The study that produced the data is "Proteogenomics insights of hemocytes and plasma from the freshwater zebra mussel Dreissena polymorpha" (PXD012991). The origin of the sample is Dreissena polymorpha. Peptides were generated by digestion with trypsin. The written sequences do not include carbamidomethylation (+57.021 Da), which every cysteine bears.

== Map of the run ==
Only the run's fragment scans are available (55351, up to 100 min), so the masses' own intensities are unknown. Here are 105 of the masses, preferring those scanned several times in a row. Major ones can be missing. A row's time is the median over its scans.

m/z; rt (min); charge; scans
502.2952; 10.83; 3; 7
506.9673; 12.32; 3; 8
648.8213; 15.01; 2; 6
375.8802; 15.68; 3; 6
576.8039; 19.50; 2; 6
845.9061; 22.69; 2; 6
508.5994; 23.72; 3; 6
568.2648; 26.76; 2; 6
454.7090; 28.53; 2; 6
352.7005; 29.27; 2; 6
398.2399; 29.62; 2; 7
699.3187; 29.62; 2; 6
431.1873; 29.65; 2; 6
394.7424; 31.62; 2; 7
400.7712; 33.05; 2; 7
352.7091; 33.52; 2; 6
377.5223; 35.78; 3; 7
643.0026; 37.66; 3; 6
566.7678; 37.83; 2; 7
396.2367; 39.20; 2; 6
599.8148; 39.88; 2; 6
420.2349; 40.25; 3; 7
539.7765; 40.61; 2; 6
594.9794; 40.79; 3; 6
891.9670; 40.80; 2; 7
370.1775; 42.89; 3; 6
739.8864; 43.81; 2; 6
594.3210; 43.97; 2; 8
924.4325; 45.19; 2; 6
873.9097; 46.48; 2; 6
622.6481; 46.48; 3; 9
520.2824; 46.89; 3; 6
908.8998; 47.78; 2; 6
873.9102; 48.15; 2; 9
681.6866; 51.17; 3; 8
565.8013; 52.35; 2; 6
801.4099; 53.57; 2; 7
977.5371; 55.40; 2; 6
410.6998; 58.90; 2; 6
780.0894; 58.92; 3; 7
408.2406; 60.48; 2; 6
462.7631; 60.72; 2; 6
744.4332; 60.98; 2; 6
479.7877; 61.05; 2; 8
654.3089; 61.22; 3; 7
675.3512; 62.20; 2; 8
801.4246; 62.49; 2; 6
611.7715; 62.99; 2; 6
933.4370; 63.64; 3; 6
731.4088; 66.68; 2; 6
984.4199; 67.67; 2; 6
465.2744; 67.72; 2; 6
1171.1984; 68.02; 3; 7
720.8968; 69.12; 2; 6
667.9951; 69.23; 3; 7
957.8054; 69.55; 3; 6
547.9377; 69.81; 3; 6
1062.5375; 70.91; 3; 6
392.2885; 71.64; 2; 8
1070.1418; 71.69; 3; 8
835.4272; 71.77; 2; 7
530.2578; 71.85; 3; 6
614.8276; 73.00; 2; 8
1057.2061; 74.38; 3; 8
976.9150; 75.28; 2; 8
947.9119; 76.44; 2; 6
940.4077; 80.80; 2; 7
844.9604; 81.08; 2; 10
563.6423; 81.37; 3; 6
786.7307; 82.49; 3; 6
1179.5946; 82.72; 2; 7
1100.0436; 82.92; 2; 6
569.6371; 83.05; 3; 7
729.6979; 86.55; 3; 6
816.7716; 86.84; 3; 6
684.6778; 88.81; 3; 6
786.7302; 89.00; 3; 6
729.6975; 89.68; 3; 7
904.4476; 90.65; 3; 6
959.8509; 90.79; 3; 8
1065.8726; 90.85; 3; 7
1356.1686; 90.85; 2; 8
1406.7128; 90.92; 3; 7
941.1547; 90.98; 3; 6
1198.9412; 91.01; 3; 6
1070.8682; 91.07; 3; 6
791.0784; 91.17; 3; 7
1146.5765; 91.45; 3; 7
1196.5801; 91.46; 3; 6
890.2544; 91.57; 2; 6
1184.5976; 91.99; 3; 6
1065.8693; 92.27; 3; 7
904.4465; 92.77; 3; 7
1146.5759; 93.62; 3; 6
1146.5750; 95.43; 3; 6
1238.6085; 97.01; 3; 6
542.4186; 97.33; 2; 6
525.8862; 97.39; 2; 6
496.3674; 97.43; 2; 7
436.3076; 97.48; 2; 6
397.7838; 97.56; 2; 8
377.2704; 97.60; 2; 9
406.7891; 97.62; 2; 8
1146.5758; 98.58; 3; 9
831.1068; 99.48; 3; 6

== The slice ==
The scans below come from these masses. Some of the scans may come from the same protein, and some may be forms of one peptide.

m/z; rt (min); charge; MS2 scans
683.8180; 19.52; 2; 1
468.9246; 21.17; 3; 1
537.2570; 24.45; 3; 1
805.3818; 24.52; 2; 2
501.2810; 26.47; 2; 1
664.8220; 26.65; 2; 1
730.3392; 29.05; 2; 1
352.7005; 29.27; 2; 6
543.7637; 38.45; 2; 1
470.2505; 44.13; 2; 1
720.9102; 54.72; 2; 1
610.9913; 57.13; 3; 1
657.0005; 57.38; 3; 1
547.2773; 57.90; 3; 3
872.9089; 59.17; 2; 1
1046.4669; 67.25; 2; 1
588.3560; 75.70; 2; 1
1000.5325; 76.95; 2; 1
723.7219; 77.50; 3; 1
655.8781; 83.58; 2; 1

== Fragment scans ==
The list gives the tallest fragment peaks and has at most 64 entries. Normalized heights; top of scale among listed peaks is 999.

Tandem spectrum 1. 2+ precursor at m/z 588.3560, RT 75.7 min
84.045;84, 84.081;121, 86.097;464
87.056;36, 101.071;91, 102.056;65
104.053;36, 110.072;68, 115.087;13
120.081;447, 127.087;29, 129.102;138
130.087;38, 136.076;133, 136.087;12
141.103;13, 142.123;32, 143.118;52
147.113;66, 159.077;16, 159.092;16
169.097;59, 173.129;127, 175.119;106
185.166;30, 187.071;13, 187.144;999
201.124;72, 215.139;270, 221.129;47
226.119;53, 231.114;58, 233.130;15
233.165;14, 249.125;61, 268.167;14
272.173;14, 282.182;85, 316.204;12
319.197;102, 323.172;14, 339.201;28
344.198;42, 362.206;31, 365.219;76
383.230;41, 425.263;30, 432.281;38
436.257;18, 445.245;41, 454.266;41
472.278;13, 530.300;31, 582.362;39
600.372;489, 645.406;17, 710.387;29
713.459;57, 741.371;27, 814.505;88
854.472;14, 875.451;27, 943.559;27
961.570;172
What each peak is: immonium K-NH3 at 84.081; immonium L/I at 86.097; immonium F at 120.081; y1-H2O at 129.102; y1-NH3 at 130.087; internal PA-CO at 141.103; y1 at 147.113; internal PA at 169.097; a2 at 187.144; y2-NH3 at 201.124; b2 at 215.139; internal FT-CO at 221.129; internal FT-H2O at 231.114; internal FT at 249.125; internal IPA at 282.182; y3 at 319.197; b3-H2O at 344.198; b3 at 362.206; internal TIPA at 383.230; y4 at 432.281; b4-H2O at 445.245; internal PALTA at 454.266; y9-H2O(2+) at 472.278; y6-H2O at 582.362; y6 at 600.372; y7 at 713.459; y8 at 814.505; y9-H2O at 943.559; y9 at 961.570
Peptide call: TIFTIPALTAK [0.99]

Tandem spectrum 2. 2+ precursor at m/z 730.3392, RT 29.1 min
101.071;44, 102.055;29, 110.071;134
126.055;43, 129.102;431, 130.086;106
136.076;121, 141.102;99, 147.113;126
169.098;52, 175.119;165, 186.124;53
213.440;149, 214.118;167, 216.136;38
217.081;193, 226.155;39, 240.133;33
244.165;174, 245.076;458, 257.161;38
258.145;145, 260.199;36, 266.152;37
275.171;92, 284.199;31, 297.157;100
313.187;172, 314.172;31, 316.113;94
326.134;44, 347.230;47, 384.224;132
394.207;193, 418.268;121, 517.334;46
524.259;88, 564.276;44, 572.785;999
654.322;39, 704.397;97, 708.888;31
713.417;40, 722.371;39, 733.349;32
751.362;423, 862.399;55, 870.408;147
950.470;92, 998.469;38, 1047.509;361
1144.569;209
What each peak is: immonium Q at 101.071; immonium E at 102.055; y1-H2O at 129.102; y1-NH3 at 130.086; immonium Y at 136.076; internal AP-CO at 141.102; y1 at 147.113; internal AP at 169.098; a2 at 217.081; b2 at 245.076; y2-H2O at 257.161; y2-NH3 at 258.145; internal APP at 266.152; y2 at 275.171; internal PAQ at 297.157; b3 at 316.113; internal PPAQ at 394.207; y9(2+) at 524.259; y10-NH3(2+) at 564.276; y10(2+) at 572.785; internal PPAQPY at 654.322; y6-H2O at 733.349; y6 at 751.362; y7-NH3 at 862.399; y9 at 1047.509; y10 at 1144.569
Peptide call: DEAPPAQPYSEQK [0.99]

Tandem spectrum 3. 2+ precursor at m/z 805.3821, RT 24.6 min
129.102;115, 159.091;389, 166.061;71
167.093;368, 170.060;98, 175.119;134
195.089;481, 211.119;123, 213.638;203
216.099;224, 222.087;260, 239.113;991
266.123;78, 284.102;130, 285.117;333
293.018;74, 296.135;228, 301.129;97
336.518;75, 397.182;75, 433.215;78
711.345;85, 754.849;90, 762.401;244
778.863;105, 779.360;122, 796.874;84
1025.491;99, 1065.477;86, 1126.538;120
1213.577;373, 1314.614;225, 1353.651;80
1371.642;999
What each peak is: internal HG-CO at 167.093; y1 at 175.119; internal HG at 195.089; a2 at 211.119; internal TN at 216.099; b2 at 239.113; b3 at 296.135; b4 at 397.182; y6 at 711.345; y14(2+) at 754.849; precursor-NH3(2+) at 796.874; y9 at 1025.491; y10 at 1126.538; y11 at 1213.577; y12 at 1314.614; y13-H2O at 1353.651; y13 at 1371.642
Peptide call: THGTSTNTVNSFTSR [0.99]

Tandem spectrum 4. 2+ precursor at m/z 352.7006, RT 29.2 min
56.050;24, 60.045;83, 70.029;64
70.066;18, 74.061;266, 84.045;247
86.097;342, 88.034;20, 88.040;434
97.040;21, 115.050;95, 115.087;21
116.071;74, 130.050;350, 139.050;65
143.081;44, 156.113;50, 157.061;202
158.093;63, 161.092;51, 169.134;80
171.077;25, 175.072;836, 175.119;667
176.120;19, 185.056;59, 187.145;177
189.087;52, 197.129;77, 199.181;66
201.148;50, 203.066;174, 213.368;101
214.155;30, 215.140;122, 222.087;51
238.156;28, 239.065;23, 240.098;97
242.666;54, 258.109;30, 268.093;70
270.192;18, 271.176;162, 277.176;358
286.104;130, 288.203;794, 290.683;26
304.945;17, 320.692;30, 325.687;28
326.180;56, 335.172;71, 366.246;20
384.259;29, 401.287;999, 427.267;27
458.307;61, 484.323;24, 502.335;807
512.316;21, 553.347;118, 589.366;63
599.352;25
What each peak is: no ion series assigned
Peptide call: no reliable match

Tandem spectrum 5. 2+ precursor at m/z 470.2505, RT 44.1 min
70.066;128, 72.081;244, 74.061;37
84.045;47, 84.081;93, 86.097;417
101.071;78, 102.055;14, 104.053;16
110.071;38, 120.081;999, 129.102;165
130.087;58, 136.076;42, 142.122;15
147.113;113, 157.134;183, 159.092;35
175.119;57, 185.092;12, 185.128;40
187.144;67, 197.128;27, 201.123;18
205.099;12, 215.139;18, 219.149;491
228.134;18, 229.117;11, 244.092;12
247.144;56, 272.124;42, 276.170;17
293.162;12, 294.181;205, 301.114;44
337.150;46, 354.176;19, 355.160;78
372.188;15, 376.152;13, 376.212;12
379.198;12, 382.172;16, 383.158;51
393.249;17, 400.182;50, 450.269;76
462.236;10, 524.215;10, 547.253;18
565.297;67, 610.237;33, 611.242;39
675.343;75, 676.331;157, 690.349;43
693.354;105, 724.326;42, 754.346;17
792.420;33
What each peak is: immonium V at 72.081; immonium Q-NH3 at 84.045; immonium K-NH3 at 84.081; immonium Q at 101.071; immonium F at 120.081; y1-H2O at 129.102; y1-NH3 at 130.087; y1 at 147.113; a2 at 219.149; internal VQ at 228.134; internal QD at 244.092; b2 at 247.144; internal DGV at 272.124; y2-H2O at 276.170; y2 at 294.181; internal QDG at 301.114; y3 at 393.249; internal VQDG at 400.182; y4 at 450.269; b5 at 547.253; y5 at 565.297; y6-H2O at 675.343; y6-NH3 at 676.331; y6 at 693.354; y7 at 792.420
Peptide call: FVQDGVFK [0.99]

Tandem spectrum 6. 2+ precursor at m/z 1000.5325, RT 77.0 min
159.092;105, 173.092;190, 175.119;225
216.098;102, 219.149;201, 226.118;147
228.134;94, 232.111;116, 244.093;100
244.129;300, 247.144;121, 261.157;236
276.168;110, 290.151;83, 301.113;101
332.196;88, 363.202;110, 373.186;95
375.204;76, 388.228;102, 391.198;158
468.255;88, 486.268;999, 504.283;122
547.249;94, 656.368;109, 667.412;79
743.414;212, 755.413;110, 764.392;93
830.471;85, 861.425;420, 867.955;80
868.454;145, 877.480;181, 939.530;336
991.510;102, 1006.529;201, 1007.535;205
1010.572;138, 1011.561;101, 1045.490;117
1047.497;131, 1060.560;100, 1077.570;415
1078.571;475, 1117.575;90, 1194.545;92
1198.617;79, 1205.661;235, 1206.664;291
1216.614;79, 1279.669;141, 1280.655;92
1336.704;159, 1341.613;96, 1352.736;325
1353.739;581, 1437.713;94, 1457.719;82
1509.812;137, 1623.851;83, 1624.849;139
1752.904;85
What each peak is: y1 at 175.119; a2 at 219.149; b2 at 247.144; y2 at 276.168; internal QDG at 301.113; b3 at 375.204; b5 at 547.249; y6 at 764.392; y15-NH3(2+) at 867.955; y15-NH3(2+) iso1 at 868.454; y7 at 877.480; y8 at 1006.529; y8 iso1 at 1007.535; y9-NH3 at 1060.560; y9 at 1077.570; y9 iso1 at 1078.571; y10 at 1205.661; y10 iso1 at 1206.664; b11-H2O at 1216.614; y11 at 1352.736; y11 iso1 at 1353.739; y14 at 1623.851; y14 iso1 at 1624.849
Peptide call: FVQDGVFKAELNNFLTR with an M+2 precursor [0.99]

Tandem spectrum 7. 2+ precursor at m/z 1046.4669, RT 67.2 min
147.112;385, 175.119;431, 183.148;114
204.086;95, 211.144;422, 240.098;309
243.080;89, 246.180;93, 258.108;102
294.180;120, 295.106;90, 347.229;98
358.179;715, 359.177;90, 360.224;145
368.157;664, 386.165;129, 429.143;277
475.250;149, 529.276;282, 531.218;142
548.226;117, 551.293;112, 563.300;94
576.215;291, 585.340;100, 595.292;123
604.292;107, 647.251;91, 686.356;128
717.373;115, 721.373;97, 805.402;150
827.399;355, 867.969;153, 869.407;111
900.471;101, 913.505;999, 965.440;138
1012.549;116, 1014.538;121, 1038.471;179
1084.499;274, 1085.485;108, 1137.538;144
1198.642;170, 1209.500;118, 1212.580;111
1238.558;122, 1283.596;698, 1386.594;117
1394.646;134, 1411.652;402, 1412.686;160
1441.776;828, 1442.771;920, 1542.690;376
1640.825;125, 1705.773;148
What each peak is: y1 at 175.119; b2-H2O at 240.098; b2 at 258.108; b3-H2O at 368.157; b3 at 386.165; b4-H2O at 531.218; y4 at 551.293; y6 at 827.399; y8 at 1084.499; y10 at 1283.596; y11-NH3 at 1394.646; y11 at 1411.652; y12 at 1542.690; y13 at 1705.773
Peptide call: EQQYMQAQQEFENYVR with an M+1 precursor [0.99]

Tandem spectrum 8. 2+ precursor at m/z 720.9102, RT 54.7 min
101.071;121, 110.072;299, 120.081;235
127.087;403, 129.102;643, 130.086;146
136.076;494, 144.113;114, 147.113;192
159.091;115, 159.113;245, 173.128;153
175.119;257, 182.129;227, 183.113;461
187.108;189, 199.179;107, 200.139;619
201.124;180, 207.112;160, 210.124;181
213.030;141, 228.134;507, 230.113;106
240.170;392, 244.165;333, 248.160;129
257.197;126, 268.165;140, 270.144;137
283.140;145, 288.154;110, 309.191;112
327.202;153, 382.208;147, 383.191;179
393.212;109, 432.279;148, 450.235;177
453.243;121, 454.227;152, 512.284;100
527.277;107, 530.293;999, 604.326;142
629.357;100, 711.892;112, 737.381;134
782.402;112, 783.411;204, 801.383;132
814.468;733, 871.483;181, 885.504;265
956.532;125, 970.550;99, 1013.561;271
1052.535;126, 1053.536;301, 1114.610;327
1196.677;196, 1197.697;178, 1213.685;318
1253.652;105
What each peak is: a1 at 101.071; y1-H2O at 129.102; y1-NH3 at 130.086; y1 at 147.113; a2 at 200.139; b2-H2O at 210.124; b2 at 228.134; internal TGA at 230.113; y2 at 248.160; internal PLG at 268.165; b3-H2O at 309.191; b3 at 327.202; internal PLGD at 383.191; y4 at 432.279; internal PLGDA at 454.227; y6 at 604.326; precursor-H2O(2+) at 711.892; y8 at 814.468; y9 at 885.504; y10 at 956.532; y11 at 1013.561; y12 at 1114.610; y13 at 1213.685
Peptide call: QVVTGAAPLGDALTK [0.99]

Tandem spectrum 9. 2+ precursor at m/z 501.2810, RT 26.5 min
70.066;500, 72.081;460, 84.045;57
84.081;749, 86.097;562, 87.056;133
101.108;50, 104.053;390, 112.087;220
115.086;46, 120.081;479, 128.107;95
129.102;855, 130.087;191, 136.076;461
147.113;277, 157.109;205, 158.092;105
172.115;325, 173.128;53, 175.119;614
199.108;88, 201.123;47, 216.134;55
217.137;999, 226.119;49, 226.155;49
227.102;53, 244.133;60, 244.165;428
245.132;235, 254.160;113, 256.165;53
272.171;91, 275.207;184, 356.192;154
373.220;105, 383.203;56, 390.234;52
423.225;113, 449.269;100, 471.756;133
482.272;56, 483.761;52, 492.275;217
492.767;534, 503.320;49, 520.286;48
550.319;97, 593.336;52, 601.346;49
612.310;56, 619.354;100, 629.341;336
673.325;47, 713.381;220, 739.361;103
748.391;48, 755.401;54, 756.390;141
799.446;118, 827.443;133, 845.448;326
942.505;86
What each peak is: immonium P at 70.066; immonium V at 72.081; immonium E-H2O at 84.045; immonium R-NH3 at 112.087; immonium F at 120.081; y1-H2O at 157.109; y1-NH3 at 158.092; y1 at 175.119; b2 at 254.160; y3-NH3 at 356.192; y3 at 373.220; b3 at 383.203; y7(2+) at 423.225; b4 at 482.272; precursor-H2O(2+) at 492.275; precursor-NH3(2+) at 492.767; y4 at 520.286; y5-H2O at 601.346; b5-NH3 at 612.310; y5 at 619.354; b5 at 629.341; y6 at 748.391; a7 at 799.446; b7 at 827.443; y7 at 845.448
Peptide call: RPEVFPTR [0.99]

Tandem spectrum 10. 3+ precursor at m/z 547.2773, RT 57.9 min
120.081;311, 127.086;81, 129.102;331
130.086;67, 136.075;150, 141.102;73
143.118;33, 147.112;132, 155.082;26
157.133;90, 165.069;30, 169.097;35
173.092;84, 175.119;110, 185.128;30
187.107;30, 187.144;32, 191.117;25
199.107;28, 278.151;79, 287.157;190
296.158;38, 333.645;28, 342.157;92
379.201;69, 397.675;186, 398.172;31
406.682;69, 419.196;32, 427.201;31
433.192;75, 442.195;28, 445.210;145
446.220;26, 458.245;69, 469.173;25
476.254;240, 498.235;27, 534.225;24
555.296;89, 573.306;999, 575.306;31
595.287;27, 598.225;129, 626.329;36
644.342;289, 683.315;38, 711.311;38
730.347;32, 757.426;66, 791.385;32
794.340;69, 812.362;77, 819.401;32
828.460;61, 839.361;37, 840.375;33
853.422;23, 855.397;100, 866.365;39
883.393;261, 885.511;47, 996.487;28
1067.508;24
What each peak is: immonium F at 120.081; y1 at 175.119; y6-NH3(2+) at 398.172; y6(2+) at 406.682; y7(2+) at 442.195; b5-H2O at 555.296; b5 at 573.306; b7 at 757.426; y6 at 812.362; b8 at 828.460; y7-NH3 at 866.365; y7 at 883.393; y9 at 1067.508
Peptide call: CSLLVIAAIGCCFR [0.85]

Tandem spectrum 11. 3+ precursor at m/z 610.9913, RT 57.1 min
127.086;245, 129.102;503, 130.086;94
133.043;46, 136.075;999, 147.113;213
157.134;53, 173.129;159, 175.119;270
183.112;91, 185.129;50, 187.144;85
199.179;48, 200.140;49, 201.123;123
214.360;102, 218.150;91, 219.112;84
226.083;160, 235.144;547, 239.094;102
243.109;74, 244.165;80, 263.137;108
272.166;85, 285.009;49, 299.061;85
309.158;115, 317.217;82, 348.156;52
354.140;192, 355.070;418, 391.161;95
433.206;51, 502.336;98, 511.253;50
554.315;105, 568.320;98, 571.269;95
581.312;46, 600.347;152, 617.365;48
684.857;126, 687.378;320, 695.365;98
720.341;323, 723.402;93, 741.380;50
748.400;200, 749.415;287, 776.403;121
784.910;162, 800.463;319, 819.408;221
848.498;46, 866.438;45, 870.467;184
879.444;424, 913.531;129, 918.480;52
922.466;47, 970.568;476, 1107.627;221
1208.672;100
What each peak is: immonium C(cam) at 133.043; immonium Y at 136.075; internal AI-CO at 157.134; internal SI-CO at 173.129; y1 at 175.119; internal SI-H2O at 183.112; internal AI at 185.129; internal SI at 201.123; a2 at 235.144; b2 at 263.137; y5(2+) at 272.166; y11(2+) at 554.315; y6 at 600.347; y13(2+) at 684.857; y7 at 687.378; b15-H2O(2+) at 776.403; y15(2+) at 784.910; y8 at 800.463; y16(2+) at 866.438; y10 at 970.568; y11 at 1107.627; y12 at 1208.672
Peptide call: VYSICTHGILSGPAISR [0.99]

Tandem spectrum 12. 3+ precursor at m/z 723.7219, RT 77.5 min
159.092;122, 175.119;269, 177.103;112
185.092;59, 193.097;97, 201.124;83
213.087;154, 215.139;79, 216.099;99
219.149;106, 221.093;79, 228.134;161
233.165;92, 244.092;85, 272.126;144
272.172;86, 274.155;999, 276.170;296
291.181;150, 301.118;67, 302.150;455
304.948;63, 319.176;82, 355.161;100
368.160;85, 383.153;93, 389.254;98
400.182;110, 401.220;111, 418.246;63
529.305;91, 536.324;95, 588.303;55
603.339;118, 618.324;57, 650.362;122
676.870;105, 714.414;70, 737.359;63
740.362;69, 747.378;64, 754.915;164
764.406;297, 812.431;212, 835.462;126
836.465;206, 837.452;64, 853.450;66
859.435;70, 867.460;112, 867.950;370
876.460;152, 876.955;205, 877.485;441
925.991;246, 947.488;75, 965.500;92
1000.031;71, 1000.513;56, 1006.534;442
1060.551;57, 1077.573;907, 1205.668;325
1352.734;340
What each peak is: y1 at 175.119; internal LT at 215.139; internal QD-CO at 216.099; internal VQ at 228.134; internal QD at 244.092; internal DGV at 272.126; y2 at 276.170; a2 at 291.181; b2-NH3 at 302.150; b2 at 319.176; y3 at 389.254; internal VQDG at 400.182; b3-NH3 at 401.220; b3 at 418.246; y4 at 536.324; y10(2+) at 603.339; y5 at 650.362; y11(2+) at 676.870; y6-NH3 at 747.378; y13(2+) at 754.915; y6 at 764.406; y14(2+) at 812.431; y15-H2O(2+) at 867.460; y15-NH3(2+) at 867.950; y15(2+) at 876.460; y15(2+) iso1 at 876.955; y7 at 877.485; y16(2+) at 925.991; b16(2+) at 947.488; y8 at 1006.534; y9-NH3 at 1060.551; y9 at 1077.573; y10 at 1205.668; y11 at 1352.734
Peptide call: K(+43.01)FVQDGVFKAELNNFLTR [0.85]

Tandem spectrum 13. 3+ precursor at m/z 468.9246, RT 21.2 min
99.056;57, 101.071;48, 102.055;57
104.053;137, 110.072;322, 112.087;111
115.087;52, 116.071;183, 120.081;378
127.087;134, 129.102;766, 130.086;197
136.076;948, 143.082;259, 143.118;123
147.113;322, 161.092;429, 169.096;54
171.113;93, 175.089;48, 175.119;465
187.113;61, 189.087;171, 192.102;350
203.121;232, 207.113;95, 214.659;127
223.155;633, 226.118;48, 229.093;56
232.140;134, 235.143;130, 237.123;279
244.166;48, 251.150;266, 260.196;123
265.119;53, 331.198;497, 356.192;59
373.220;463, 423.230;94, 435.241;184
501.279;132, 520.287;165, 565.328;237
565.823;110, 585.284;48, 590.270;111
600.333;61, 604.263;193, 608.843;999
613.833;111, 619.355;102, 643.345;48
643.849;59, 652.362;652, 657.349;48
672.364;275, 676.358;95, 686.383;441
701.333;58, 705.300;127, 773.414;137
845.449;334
Compared with scan 9, this peptide measures about 403.20 Da heavier. Recurring here: scan 9's y1, y3, y4, y5, y7 and y7(2+).
What each peak is: immonium E at 102.055; immonium R-NH3 at 112.087; immonium F at 120.081; a2 at 161.092; y1 at 175.119; y3(2+) at 187.113; b2 at 189.087; y3-NH3 at 356.192; y3 at 373.220; y7(2+) at 423.230; y11(3+) at 435.241; y8(2+) at 501.279; y4 at 520.287; y9(2+) at 565.328; y10-NH3(2+) at 600.333; y10(2+) at 608.843; y5 at 619.355; y11-NH3(2+) at 643.849; y11(2+) at 652.362; y7 at 845.449
Peptide call: TSSKRPEVFPTR [0.99]

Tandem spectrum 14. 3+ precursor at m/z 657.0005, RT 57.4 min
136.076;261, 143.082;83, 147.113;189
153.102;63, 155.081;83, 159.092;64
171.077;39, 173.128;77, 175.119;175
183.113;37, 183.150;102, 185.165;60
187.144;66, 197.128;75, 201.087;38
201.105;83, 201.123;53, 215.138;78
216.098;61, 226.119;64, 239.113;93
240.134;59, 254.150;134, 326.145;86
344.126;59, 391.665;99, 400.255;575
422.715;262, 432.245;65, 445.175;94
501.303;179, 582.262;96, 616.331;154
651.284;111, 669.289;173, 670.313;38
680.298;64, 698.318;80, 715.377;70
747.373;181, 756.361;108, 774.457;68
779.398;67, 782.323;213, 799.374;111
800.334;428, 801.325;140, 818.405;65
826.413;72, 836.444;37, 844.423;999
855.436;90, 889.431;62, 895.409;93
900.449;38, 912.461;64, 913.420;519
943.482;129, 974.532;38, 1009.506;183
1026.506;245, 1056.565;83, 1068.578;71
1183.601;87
What each peak is: y1 at 147.113; internal PG at 155.081; internal VP at 197.128; internal SQ at 216.098; b2 at 239.113; internal PGV at 254.150; b3 at 326.145; internal PMD at 344.126; b7-H2O(2+) at 391.665; y4 at 400.255; y8(2+) at 422.715; internal PMDT at 445.175; y5 at 501.303; b5 at 582.262; y6 at 616.331; b6-H2O at 651.284; b6 at 669.289; y7 at 747.373; b7-H2O at 782.323; b7 at 800.334; y8-H2O at 826.413; y8 at 844.423; b8-H2O at 895.409; b8 at 913.420; y9 at 943.482; b9 at 1026.506; y10 at 1056.565
Peptide call: THSQQSMILVPMDTPGVK [0.99]

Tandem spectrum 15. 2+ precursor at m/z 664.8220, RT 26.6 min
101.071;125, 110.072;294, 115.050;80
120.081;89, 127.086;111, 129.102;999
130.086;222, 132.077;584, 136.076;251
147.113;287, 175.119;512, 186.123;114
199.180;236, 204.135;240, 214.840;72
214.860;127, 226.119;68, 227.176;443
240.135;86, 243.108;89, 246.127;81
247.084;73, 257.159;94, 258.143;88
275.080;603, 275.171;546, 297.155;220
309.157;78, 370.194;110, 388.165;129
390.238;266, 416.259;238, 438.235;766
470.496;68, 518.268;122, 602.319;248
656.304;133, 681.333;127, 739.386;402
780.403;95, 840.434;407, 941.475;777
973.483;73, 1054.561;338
What each peak is: immonium Q at 101.071; immonium H at 110.072; y1 at 175.119; a2 at 247.084; b2 at 275.080; y6(2+) at 370.194; b3 at 388.165; y3 at 416.259; y5 at 602.319; precursor-NH3(2+) at 656.304; y6 at 739.386; y7 at 840.434; y8 at 941.475; y9 at 1054.561
Peptide call: NCITTHADQLR [0.99]

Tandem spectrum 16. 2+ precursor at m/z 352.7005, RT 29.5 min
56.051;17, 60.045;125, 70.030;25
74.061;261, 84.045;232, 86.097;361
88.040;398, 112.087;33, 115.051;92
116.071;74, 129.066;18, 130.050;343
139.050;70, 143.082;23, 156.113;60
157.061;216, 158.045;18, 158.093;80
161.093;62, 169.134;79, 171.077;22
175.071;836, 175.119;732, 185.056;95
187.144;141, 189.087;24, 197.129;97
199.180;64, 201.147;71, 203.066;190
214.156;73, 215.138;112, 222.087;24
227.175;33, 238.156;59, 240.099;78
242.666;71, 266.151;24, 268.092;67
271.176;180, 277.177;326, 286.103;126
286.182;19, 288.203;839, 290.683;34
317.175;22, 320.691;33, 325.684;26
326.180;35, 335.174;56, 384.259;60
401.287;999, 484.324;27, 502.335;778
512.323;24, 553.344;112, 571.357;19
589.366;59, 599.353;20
What each peak is: no ion series assigned
Peptide call: no confident match

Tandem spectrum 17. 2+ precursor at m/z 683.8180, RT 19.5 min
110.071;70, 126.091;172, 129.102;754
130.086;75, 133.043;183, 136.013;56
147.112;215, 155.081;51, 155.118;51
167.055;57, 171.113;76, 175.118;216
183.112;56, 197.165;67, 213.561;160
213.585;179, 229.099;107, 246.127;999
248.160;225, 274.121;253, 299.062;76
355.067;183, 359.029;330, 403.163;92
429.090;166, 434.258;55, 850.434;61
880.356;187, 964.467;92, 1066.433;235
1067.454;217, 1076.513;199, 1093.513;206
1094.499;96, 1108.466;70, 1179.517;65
What each peak is: no ion series assigned
Peptide call: not identified

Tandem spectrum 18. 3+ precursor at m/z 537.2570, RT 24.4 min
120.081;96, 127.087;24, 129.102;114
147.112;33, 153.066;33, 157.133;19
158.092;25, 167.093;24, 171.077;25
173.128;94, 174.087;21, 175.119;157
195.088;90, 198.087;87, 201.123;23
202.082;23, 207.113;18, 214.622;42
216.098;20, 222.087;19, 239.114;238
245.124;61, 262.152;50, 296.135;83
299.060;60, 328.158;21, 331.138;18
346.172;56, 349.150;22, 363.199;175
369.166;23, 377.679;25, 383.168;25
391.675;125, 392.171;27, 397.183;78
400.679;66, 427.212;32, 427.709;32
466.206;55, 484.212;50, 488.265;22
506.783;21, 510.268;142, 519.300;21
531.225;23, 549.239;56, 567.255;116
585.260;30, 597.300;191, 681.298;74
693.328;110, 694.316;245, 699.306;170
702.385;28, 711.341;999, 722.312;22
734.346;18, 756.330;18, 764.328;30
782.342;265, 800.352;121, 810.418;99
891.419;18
Same neutral mass as scan 3, in a different charge state and at about the same time. Shared peaks include that scan's b2, b3, b4, y1 and y6.
What each peak is: immonium F at 120.081; y1-NH3 at 158.092; internal HG-CO at 167.093; internal TV-CO at 173.128; internal NS-CO at 174.087; y1 at 175.119; internal HG at 195.088; internal TN-H2O at 198.087; internal TV at 201.123; internal NS at 202.082; internal TN at 216.098; b2 at 239.114; y2-NH3 at 245.124; y2 at 262.152; b3 at 296.135; internal NSF-H2O at 331.138; y3-NH3 at 346.172; internal NSF at 349.150; y3 at 363.199; internal HGTS at 383.168; b8-H2O(2+) at 391.675; b8-NH3(2+) at 392.171; b4 at 397.183; b8(2+) at 400.679; b5-H2O at 466.206; b5 at 484.212; y4 at 510.268; b6-H2O at 567.255; b6 at 585.260; y5 at 597.300; b7-H2O at 681.298; y6-H2O at 693.328; y6-NH3 at 694.316; b7 at 699.306; y6 at 711.341; b8-H2O at 782.342; b8 at 800.352; y7 at 810.418
Peptide call: THGTSTNTVNSFTSR [0.99]

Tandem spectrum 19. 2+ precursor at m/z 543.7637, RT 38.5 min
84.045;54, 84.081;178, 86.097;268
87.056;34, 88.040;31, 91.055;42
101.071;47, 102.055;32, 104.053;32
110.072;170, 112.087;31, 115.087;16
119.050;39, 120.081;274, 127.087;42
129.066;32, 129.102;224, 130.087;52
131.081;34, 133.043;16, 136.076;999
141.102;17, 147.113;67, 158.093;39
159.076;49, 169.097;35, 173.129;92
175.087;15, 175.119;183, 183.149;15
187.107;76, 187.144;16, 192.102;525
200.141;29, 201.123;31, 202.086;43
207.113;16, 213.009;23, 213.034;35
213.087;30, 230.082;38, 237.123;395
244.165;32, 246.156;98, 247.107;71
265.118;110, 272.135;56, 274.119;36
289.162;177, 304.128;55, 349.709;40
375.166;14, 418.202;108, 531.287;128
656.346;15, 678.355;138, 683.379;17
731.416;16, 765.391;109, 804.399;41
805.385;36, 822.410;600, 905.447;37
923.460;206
What each peak is: immonium E-H2O at 84.045; immonium L/I at 86.097; immonium N at 87.056; immonium E at 102.055; immonium R-NH3 at 112.087; immonium F at 120.081; internal TG-CO at 131.081; immonium Y at 136.076; y1-NH3 at 158.093; internal TG at 159.076; y1 at 175.119; a2 at 237.123; b2-H2O at 247.107; b2 at 265.118; y2-NH3 at 272.135; y2 at 289.162; b3-H2O at 304.128; y3 at 418.202; y4 at 531.287; y5 at 678.355; y6 at 765.391; y7-H2O at 804.399; y7-NH3 at 805.385; y7 at 822.410; y8-H2O at 905.447; y8 at 923.460
Peptide call: YTGSFIENR [0.99]

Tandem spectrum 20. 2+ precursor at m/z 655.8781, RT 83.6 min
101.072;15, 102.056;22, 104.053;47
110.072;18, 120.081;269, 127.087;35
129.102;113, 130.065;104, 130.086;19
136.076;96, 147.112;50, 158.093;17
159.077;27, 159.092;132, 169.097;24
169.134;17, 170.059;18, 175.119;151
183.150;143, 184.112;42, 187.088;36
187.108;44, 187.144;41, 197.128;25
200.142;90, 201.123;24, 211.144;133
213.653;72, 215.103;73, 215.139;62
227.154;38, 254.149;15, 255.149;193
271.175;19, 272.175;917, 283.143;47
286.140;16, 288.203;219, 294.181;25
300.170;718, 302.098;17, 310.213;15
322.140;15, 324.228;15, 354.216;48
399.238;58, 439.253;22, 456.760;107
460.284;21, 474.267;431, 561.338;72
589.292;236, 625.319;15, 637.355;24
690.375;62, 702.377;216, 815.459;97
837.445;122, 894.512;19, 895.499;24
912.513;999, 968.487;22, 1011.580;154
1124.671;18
What each peak is: immonium E at 102.056; y1-NH3 at 158.093; immonium W at 159.092; internal VP-CO at 169.134; y1 at 175.119; internal PL-CO at 183.150; internal VP at 197.128; internal PL at 211.144; y2-NH3 at 271.175; a2 at 272.175; internal LN(+0.98)G at 286.140; y2 at 288.203; b2 at 300.170; internal N(+0.98)GE at 302.098; internal LVP at 310.213; internal PLL at 324.228; b3 at 399.238; internal PLLN(+0.98) at 439.253; y8(2+) at 456.760; y4 at 474.267; y5 at 589.292; internal PLLN(+0.98)GE at 625.319; y6 at 702.377; y7 at 815.459; b8 at 894.512; y8 at 912.513; y9 at 1011.580; y10 at 1124.671
Peptide call: WLVPLLN(+0.98)GEIR [0.99]

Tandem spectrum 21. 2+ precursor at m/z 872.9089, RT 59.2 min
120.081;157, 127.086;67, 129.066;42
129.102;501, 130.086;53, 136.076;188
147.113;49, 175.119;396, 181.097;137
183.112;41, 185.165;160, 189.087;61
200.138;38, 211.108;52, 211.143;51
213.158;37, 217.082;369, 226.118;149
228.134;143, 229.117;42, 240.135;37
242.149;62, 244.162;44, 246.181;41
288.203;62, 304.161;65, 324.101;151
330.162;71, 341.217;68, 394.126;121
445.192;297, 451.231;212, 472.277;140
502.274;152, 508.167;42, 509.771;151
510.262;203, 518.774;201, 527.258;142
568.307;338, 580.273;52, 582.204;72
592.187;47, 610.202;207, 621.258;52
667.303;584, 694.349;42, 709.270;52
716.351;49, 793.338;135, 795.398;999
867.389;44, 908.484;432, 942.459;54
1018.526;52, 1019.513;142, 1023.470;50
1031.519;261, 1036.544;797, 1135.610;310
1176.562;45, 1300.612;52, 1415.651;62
What each peak is: immonium F at 120.081; y1 at 175.119; a2 at 189.087; b2 at 217.082; y2 at 304.161; b3 at 330.162; b4 at 445.192; y3 at 451.231; y8-NH3(2+) at 527.258; y4 at 580.273; y5 at 667.303; y6 at 795.398; y7 at 942.459; y11 at 1415.651
Peptide call: SEIDMVQFKSEFER [0.75]

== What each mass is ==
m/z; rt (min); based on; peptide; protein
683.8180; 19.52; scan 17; not assigned; -
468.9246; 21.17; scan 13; TSSKRPEVFPTR; Mitochondrial-processing peptidase subunit beta (A0A9D4JT09)
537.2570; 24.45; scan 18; THGTSTNTVNSFTSR; Mitochondrial-processing peptidase subunit beta (A0A9D4JT09)
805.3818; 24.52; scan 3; THGTSTNTVNSFTSR; Mitochondrial-processing peptidase subunit beta (A0A9D4JT09)
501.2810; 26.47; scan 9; RPEVFPTR; Mitochondrial-processing peptidase subunit beta (A0A9D4JT09)
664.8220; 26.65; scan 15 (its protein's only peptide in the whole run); NCITTHADQLR; Uncharacterized protein (A0A9D4MBD4) (rests on one peptide)
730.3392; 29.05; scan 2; DEAPPAQPYSEQK; 40S ribosomal protein S3 (A0A9D4KPG3)
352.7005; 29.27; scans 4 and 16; not assigned; -
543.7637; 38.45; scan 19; YTGSFIENR; Mitochondrial-processing peptidase subunit beta (A0A9D4JT09)
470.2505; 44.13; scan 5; FVQDGVFK; 40S ribosomal protein S3 (A0A9D4KPG3)
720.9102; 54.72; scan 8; QVVTGAAPLGDALTK; Luciferin 4-monooxygenase (A0A9D4L8N8)
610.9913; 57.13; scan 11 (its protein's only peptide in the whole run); VYSICTHGILSGPAISR; ribose-phosphate diphosphokinase (A0A9D4KM13) (rests on one peptide)
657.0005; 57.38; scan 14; THSQQSMILVPMDTPGVK; Acyl-CoA dehydrogenase (A0A9D4DPW6)
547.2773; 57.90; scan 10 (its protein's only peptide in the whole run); CSLLVIAAIGCCFR; Uncharacterized protein (A0A9D4GHC3) (rests on one peptide)
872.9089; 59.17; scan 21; SEIDMVQFKSEFER (uncertain); -
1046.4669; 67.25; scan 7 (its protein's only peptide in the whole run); EQQYMQAQQEFENYVR with an M+1 precursor; CCHC NOA-type domain-containing protein (A0A9D4GM77) (rests on one peptide)
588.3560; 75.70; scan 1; TIFTIPALTAK; Luciferin 4-monooxygenase (A0A9D4L8N8)
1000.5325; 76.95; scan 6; FVQDGVFKAELNNFLTR with an M+2 precursor; 40S ribosomal protein S3 (A0A9D4KPG3)
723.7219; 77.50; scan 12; K(+43.01)FVQDGVFKAELNNFLTR; 40S ribosomal protein S3 (A0A9D4KPG3)
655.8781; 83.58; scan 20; WLVPLLN(+0.98)GEIR; Acyl-CoA dehydrogenase (A0A9D4DPW6)

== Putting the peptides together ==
- Scans 1 and 8: 2 peptides of Luciferin 4-monooxygenase (DPMN_095851, A0A9D4L8N8). These scans cover residues 159-169 and 330-344 of its 556 residues.
- Scans 2, 5, 6 and 12: 4 peptides of 40S ribosomal protein S3 (DPMN_117223, A0A9D4KPG3). These scans cover residues 10-27 and 215-227 of its 243 residues.
- Scans 3, 9, 13, 18 and 19: 4 peptides of Mitochondrial-processing peptidase subunit beta (DPMN_120797, A0A9D4JT09). These scans cover residues 257-277 and 316-330 of its 352 residues.
- Scans 14 and 20: 2 peptides of Acyl-CoA dehydrogenase (DPMN_187919, A0A9D4DPW6). These scans cover residues 134-144 and 205-222 of its 416 residues.